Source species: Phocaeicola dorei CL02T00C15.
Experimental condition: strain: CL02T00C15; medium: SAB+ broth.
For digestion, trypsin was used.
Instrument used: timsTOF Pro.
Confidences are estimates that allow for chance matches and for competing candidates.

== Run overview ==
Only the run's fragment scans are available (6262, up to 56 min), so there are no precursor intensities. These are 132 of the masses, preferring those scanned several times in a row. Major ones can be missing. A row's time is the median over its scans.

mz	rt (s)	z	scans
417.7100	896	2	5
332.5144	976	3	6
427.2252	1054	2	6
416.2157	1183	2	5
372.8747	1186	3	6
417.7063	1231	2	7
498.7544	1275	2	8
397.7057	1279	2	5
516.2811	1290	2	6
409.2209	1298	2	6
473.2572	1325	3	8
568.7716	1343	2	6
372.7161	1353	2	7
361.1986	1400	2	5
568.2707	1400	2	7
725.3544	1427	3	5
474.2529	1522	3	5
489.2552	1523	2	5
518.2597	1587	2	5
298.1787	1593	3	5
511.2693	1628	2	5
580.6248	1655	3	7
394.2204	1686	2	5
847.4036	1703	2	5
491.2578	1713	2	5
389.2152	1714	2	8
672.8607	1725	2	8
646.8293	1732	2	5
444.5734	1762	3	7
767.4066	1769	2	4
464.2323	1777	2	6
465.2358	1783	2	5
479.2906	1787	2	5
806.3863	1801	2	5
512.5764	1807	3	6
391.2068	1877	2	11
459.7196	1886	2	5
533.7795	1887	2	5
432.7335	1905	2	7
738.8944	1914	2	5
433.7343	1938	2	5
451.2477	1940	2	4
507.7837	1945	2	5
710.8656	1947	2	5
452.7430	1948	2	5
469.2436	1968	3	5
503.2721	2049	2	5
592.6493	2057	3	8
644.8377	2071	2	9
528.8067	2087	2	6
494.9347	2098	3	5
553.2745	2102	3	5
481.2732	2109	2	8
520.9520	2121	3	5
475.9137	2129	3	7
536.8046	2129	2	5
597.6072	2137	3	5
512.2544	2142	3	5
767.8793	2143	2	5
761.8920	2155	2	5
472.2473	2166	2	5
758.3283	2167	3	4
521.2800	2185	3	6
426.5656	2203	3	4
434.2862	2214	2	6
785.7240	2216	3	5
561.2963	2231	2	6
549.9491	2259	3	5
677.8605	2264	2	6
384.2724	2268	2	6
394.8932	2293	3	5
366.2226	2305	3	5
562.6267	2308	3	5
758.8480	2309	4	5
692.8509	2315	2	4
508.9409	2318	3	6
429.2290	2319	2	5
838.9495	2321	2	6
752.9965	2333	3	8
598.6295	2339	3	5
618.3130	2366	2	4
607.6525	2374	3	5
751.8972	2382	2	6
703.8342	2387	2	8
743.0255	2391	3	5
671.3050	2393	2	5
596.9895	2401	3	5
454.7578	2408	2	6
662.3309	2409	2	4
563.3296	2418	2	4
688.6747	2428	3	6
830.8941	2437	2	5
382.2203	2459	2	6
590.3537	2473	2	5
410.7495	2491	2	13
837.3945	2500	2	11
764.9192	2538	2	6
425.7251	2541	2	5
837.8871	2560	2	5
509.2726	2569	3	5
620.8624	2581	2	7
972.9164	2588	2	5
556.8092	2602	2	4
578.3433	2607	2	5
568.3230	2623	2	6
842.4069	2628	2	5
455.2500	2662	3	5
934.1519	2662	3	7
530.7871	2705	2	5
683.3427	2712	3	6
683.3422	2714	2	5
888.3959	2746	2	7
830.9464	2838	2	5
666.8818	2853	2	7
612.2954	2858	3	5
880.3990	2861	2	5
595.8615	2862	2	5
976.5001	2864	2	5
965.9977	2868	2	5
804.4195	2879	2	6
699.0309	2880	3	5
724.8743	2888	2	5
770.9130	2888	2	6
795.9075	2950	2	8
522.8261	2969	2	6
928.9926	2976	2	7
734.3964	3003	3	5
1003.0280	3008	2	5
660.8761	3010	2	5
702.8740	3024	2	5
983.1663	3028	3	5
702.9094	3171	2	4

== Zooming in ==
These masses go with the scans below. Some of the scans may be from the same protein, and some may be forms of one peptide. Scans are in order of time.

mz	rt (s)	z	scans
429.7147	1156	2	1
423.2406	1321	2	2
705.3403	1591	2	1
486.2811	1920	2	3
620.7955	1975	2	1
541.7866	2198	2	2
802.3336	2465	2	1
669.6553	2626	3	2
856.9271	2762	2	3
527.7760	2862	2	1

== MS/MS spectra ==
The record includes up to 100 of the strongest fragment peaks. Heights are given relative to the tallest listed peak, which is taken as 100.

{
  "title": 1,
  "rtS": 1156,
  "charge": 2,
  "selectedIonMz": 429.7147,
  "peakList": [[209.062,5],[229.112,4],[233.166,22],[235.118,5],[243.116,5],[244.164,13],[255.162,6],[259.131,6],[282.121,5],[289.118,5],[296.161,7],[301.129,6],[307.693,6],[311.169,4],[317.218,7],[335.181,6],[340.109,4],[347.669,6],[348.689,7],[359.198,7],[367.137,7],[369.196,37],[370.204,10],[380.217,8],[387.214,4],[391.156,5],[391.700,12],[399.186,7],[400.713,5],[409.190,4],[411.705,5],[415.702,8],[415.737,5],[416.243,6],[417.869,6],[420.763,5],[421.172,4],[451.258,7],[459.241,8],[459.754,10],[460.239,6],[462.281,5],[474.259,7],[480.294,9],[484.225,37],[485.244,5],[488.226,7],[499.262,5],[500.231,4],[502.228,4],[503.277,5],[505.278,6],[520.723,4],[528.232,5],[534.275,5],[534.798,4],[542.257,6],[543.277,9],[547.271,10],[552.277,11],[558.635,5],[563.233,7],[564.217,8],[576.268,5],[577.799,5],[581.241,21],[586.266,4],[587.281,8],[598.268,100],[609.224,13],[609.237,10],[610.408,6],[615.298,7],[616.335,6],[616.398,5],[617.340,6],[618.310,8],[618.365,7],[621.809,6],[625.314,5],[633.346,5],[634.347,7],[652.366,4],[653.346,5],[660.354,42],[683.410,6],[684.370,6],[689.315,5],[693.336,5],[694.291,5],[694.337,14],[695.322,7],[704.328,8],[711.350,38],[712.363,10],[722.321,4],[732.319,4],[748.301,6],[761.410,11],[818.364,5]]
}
ID: FLNDHGR [fairly confident]
Protein: beta-N-acetylhexosaminidase (F2Z07_12360, A0A6L3ISI3)
Fragment ions:
598.268  y5
711.350  y6
484.225  y4
369.196  y3
233.166  a2
581.241  y5-NH3
694.337  y6-NH3
367.137  internal NDH
347.669  y6-NH3^2
693.336  y6-H2O

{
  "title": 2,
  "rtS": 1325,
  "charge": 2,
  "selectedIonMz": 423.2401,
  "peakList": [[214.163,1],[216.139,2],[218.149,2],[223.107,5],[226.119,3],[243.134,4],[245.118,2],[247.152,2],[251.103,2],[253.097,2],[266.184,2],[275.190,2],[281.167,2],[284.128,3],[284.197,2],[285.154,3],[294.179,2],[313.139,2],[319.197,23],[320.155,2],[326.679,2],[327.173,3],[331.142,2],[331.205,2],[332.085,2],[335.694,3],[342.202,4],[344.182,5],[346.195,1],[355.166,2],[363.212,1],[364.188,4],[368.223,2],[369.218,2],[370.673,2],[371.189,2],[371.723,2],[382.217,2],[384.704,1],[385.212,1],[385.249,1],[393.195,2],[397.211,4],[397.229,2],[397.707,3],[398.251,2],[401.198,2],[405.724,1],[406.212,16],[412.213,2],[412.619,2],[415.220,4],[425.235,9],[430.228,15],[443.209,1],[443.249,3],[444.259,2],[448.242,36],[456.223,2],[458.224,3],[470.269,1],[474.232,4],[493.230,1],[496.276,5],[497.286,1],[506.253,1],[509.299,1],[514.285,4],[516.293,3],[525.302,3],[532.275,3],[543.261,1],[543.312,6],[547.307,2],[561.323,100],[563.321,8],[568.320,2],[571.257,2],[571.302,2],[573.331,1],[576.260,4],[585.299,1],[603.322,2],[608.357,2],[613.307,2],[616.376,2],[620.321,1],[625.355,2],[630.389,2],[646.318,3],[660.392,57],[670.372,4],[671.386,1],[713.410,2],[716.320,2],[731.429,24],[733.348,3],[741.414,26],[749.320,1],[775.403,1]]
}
ID: NAVLETAK [confident]
Protein: Antibiotic biosynthesis monooxygenase (FSA04_07825, A0A5C6KWI9)
Fragment ions:
561.323  y5
660.392  y6
448.242  y4
731.429  y7
319.197  y3
430.228  y4-H2O
543.312  y5-H2O
344.182  internal LET
415.220  internal LETA
342.202  internal VLE
243.134  internal LE
443.249  internal VLET
285.154  b3
218.149  y2
713.410  y7-H2O
281.167  y5^2
284.197  internal AVL

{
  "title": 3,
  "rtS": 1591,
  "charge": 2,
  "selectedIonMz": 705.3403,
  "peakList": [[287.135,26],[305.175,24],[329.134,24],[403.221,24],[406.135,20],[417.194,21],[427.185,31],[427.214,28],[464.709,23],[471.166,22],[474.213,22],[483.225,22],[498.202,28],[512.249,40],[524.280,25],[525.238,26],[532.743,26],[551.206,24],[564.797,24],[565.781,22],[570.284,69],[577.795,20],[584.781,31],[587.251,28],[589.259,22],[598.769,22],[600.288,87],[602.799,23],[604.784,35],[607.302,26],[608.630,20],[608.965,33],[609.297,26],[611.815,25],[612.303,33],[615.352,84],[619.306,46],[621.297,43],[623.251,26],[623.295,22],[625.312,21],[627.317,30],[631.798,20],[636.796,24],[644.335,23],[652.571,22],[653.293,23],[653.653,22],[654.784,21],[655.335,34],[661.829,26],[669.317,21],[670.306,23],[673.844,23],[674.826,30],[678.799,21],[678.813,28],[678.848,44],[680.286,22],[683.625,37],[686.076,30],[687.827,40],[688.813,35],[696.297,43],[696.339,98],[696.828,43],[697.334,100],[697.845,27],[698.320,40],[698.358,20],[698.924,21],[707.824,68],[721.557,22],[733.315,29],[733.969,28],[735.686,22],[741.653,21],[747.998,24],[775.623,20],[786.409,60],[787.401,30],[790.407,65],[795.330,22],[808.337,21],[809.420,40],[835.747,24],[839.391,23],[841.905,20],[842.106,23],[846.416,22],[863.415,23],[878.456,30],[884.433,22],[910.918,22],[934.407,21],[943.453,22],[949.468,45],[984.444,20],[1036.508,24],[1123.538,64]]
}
ID: ANTSSYGNPEITR [fairly confident]
Protein: Hydroxylamine reductase (hcp, A0A4Q5HPQ1)
Fragment ions:
696.339  precursor-H2O^2
615.352  y5
1123.538  y10
786.409  y7
949.468  y8
696.828  precursor-NH3^2
287.135  b3
1036.508  y9
795.330  b8

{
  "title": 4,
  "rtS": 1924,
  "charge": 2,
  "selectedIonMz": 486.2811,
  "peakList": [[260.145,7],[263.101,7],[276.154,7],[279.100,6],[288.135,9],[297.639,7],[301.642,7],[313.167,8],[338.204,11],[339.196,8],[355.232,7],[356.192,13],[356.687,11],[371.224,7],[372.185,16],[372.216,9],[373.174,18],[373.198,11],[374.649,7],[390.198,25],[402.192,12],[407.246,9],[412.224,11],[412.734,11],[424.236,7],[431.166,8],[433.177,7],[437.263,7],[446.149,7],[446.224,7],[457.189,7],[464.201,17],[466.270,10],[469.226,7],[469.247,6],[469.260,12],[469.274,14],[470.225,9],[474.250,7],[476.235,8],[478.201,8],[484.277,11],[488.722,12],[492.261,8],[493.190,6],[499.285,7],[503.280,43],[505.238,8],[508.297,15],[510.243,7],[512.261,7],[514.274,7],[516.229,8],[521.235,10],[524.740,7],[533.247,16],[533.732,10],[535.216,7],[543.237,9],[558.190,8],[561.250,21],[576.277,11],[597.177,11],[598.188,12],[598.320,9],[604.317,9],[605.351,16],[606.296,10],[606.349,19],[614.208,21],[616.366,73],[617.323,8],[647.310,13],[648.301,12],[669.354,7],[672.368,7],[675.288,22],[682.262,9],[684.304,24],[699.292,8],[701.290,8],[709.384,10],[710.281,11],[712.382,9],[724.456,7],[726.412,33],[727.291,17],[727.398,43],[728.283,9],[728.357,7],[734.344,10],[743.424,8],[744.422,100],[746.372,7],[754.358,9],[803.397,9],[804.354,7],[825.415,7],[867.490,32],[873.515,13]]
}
ID: NIQLIENK [confident]
Protein: Metallophosphoesterase (QNN11_11210, A0AA95KVL4)
Fragment ions:
744.422  y6
616.366  y5
503.280  y4
727.398  y6-NH3
726.412  y6-H2O
390.198  y3
373.174  y3-NH3
372.185  y3-H2O
469.274  b4
356.192  b3
484.277  internal QLIE
355.232  internal IQL

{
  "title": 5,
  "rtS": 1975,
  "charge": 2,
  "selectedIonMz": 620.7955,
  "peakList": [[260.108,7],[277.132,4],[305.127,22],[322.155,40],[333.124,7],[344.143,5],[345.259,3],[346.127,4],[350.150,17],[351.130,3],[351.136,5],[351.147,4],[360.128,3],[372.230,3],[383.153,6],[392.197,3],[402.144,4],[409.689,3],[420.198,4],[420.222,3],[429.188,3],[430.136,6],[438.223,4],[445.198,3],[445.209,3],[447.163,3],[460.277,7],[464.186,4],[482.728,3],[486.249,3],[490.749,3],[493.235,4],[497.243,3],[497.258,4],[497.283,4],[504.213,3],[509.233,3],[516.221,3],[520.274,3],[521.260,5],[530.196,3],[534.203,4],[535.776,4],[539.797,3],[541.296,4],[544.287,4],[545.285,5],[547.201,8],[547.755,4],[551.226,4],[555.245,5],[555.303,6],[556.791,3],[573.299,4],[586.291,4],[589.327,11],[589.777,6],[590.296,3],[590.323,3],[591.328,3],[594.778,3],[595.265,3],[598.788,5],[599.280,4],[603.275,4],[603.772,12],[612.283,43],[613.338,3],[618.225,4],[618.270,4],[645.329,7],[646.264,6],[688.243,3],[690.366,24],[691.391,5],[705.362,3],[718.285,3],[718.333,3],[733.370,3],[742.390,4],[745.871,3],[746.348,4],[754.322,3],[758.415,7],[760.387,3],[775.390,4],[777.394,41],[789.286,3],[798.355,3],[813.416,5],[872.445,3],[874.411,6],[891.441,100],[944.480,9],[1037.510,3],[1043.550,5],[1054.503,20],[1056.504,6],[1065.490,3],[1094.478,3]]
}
ID: WYNSTEDVVK [confident]
Protein: Metallophosphoesterase (QNN11_11210, A0AA95KVL4)
Fragment ions:
891.441  y8
612.283  precursor-NH3^2
777.394  y7
322.155  a2
690.366  y6
1054.503  y9
350.150  b2
460.277  y4
874.411  y8-NH3
344.143  internal EDV
464.186  b3
534.203  b4-NH3
551.226  b4
447.163  b3-NH3
1094.478  b9

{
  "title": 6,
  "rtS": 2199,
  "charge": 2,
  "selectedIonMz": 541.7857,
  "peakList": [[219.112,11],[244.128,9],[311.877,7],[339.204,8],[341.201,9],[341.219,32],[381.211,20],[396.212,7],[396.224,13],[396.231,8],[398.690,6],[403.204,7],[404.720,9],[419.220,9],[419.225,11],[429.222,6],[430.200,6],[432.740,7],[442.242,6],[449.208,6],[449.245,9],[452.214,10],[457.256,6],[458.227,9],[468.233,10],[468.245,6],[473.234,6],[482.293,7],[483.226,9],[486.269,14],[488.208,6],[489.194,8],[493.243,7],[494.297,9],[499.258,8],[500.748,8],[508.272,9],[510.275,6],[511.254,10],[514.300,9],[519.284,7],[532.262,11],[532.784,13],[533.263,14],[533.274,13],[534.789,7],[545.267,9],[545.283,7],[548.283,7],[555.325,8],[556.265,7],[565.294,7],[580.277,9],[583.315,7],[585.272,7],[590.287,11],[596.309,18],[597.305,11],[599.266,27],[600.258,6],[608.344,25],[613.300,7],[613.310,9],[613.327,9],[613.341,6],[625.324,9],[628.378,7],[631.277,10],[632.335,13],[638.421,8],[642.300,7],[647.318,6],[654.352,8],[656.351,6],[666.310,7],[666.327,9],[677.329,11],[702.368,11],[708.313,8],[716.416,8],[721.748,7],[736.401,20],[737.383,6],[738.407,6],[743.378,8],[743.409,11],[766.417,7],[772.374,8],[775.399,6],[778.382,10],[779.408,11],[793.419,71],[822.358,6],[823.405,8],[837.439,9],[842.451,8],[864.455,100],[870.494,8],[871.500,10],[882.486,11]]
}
ID: AFAGQNISFK [confident]
Protein: TonB-dependent receptor (DWW04_02465, A0A412ZKY8)
Fragment ions:
864.455  y8
793.419  y7
608.344  y5
736.401  y6
381.211  y3
533.274  precursor-NH3^2
532.784  precursor-H2O^2
702.368  b7
219.112  b2
494.297  y4
772.374  b8-NH3
432.740  y8^2
775.399  y7-H2O

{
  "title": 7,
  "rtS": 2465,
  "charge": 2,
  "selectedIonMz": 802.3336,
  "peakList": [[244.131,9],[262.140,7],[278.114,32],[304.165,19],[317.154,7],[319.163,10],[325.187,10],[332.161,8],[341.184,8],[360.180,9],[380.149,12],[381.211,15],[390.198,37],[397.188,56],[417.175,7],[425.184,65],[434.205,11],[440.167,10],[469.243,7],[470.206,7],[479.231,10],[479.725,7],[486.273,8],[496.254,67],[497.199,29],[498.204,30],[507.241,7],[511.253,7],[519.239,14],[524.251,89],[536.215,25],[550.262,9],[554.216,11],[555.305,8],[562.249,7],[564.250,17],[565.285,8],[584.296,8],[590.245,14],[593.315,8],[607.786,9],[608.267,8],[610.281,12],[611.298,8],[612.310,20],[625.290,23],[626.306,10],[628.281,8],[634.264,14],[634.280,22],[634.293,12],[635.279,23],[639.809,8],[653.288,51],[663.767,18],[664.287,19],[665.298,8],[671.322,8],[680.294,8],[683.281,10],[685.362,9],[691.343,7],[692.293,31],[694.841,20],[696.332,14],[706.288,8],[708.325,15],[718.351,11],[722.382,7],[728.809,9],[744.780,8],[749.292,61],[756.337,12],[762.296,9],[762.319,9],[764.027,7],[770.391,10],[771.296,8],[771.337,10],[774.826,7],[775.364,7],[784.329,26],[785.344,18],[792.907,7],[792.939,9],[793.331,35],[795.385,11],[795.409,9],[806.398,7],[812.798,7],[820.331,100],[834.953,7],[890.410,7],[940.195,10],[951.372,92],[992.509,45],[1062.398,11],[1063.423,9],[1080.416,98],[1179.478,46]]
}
ID: GYGFVEMADDEAGDK [confident]
Protein: RNA-binding protein (FSA04_17790, A0A5C6KDW7)
Fragment ions:
820.331  y8
1080.416  y10
951.372  y9
524.251  b5
496.254  a5
425.184  b4
749.292  y7
397.188  a4
653.288  b6
1179.478  y11
390.198  y4
793.331  precursor-H2O^2
278.114  b3
692.293  y13^2
784.329  b7
635.279  b6-H2O
304.165  internal GFV
663.767  y12^2
634.264  y6
519.239  y5
590.245  y11^2
756.337  a7
1062.398  y10-H2O
319.163  y3
683.281  y13-H2O^2
244.131  y2-H2O
262.140  y2

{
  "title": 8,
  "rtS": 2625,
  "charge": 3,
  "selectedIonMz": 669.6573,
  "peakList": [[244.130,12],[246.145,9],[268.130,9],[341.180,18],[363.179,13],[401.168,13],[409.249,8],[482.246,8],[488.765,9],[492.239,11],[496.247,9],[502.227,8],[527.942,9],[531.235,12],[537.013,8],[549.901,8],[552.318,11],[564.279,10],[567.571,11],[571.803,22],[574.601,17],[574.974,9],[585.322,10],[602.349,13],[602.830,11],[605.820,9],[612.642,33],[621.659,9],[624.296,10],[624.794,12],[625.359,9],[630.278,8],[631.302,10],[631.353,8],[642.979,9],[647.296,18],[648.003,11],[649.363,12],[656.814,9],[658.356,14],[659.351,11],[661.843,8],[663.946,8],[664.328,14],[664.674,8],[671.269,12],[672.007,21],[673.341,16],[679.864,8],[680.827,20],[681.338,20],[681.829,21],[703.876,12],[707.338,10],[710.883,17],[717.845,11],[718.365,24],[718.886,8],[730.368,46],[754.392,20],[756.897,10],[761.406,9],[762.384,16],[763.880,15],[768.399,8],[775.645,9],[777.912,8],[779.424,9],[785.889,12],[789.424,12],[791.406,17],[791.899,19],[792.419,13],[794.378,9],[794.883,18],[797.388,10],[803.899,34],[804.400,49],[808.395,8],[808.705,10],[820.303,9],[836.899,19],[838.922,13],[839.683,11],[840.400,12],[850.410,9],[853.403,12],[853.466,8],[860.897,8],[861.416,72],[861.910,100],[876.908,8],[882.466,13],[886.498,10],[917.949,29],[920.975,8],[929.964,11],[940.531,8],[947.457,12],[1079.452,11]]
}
ID: GDIDFVIHGGDQSDFGVTK [fairly confident]
Protein: Metallophosphoesterase (QNN11_11210, A0AA95KVL4)
Fragment ions:
861.416  y16^2
804.400  y15^2 13C
730.368  y14^2
803.899  y15^2
917.949  y17^2
680.827  y13^2
794.883  y15-H2O^2
647.296  b6
401.168  b4
624.794  y12^2 13C
624.296  y12^2
268.130  b3-H2O

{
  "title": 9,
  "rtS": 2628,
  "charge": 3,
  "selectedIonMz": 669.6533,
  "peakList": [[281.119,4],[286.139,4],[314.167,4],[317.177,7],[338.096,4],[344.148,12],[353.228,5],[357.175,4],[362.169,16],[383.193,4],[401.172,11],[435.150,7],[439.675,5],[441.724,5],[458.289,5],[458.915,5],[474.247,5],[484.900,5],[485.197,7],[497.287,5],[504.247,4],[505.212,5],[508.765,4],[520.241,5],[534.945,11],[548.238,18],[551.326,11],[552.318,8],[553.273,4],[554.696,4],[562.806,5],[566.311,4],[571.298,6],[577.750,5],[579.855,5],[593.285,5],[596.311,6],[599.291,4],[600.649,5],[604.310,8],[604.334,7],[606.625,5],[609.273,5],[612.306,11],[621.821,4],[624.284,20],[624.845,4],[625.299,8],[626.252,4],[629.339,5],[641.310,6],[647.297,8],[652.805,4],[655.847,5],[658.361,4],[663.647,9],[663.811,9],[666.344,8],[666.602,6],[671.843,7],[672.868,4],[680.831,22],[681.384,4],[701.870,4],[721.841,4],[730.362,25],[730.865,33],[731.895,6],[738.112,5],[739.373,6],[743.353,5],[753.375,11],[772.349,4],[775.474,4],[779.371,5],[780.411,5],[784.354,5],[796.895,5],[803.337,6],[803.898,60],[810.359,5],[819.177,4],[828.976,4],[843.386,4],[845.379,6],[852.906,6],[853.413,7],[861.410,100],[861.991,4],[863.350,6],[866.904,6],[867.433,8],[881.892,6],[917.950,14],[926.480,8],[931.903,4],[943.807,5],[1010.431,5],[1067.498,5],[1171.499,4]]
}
The same precursor as scan 8 and at about the same time. Shared peaks include scan 8's b4, b6, y12^2, y13^2, y14^2, y15^2, y16^2 and y17^2.
ID: GDIDFVIHGGDQSDFGVTK [confident]
Protein: Metallophosphoesterase (QNN11_11210, A0AA95KVL4)
Fragment ions:
861.410  y16^2
803.898  y15^2
730.865  y14^2 13C
730.362  y14^2
680.831  y13^2
624.284  y12^2
548.238  b5
362.169  internal DFV
917.950  y17^2
344.148  internal DID
612.306  y17^3
753.375  y7
401.172  b4
551.326  y5
663.647  precursor-H2O^3
647.297  b6
666.344  y6
853.413  y16-NH3^2 13C
852.906  y16-NH3^2
520.241  a5
497.287  internal FVIH
286.139  b3
721.841  y14-NH3^2

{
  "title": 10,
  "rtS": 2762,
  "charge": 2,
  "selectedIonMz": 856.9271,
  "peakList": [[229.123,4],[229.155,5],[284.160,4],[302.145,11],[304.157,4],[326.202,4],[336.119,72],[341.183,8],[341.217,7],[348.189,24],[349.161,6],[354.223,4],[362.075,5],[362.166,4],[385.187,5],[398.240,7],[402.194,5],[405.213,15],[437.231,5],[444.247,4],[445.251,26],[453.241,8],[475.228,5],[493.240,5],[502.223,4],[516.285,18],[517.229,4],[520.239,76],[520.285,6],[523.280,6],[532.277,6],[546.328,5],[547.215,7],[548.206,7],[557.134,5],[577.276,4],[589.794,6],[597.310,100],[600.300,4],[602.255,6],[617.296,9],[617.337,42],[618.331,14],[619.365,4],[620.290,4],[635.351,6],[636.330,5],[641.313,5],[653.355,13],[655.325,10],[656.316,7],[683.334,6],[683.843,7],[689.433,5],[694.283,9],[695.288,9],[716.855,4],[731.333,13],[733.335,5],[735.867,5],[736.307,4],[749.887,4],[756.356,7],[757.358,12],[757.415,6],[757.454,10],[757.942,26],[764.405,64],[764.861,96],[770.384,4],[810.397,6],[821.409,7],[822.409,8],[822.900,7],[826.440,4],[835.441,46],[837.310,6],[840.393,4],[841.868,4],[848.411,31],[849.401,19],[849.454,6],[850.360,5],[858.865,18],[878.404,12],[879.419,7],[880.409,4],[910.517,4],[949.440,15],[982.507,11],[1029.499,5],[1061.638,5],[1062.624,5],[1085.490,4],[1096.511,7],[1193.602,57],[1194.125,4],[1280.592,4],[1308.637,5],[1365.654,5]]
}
ID: AIYGDPNFAFTAGNVR [confident]
Protein: Metallophosphoesterase (QNN11_11210, A0AA95KVL4)
Fragment ions:
597.310  y11^2
764.861  y14^2
520.239  b5
336.119  internal YGD
764.405  y7
1193.602  y11
835.441  y8
617.337  y6
848.411  precursor-NH3^2
445.251  y4
348.189  b3
516.285  y5
949.440  b9
405.213  b4
731.333  b7
878.404  b8
982.507  y9
617.296  b6
1096.511  b10
756.356  y14-NH3^2
821.409  y15^2
683.334  y13^2
1308.637  y12
1365.654  y13
577.276  internal PNFAF
502.223  b5-H2O

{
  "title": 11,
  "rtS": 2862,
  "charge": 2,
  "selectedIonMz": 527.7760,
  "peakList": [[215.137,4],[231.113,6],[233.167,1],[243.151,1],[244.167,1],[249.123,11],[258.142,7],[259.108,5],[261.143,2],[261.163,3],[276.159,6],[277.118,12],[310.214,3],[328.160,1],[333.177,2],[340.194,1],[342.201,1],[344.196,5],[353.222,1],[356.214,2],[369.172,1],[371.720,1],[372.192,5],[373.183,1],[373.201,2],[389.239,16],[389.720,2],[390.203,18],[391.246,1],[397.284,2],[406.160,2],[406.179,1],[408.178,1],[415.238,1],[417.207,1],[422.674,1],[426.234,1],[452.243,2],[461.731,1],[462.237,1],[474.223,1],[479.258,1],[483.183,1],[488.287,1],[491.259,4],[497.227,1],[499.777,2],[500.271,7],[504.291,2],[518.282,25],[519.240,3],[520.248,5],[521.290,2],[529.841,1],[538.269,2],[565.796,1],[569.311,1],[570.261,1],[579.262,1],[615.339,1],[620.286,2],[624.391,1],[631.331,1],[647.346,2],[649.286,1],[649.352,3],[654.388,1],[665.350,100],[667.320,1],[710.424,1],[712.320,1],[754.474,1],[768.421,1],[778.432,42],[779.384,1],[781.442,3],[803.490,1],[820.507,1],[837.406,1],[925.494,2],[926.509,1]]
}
ID: EFIFEIEK [confident]
Protein: TonB-dependent receptor (DWW04_02465, A0A412ZKY8)
Fragment ions:
665.350  y5
778.432  y6
518.282  y4
390.203  b3
389.239  y3
277.118  b2
249.123  a2
500.271  y4-H2O
258.142  y2-H2O
276.159  y2
259.108  b2-H2O
372.192  b3-H2O
925.494  y7
647.346  y5-H2O
389.720  y6^2
333.177  y5^2

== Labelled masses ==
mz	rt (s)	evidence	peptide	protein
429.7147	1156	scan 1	FLNDHGR	beta-N-acetylhexosaminidase (A0A6L3ISI3)
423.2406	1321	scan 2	NAVLETAK	Antibiotic biosynthesis monooxygenase (A0A5C6KWI9)
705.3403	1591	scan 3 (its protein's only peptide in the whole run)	ANTSSYGNPEITR	hcp (rests on one peptide)
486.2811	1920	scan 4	NIQLIENK	Metallophosphoesterase (A0AA95KVL4)
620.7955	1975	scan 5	WYNSTEDVVK	Metallophosphoesterase (A0AA95KVL4)
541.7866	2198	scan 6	AFAGQNISFK	TonB-dependent receptor (A0A412ZKY8)
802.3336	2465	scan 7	GYGFVEMADDEAGDK	RNA-binding protein (A0A5C6KDW7)
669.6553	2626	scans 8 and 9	GDIDFVIHGGDQSDFGVTK	Metallophosphoesterase (A0AA95KVL4)
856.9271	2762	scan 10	AIYGDPNFAFTAGNVR	Metallophosphoesterase (A0AA95KVL4)
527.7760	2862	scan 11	EFIFEIEK	TonB-dependent receptor (A0A412ZKY8)

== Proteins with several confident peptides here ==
- Scans 4, 5, 8, 9 and 10: 4 peptides of Metallophosphoesterase (QNN11_11210, A0AA95KVL4). These scans cover residues 40-47, 65-74, 80-98 and 133-148 of its 268 residues.
- Scans 6 and 11: 2 peptides of TonB-dependent receptor (DWW04_02465, A0A412ZKY8). These scans cover residues 47-54 and 88-97 of its 883 residues.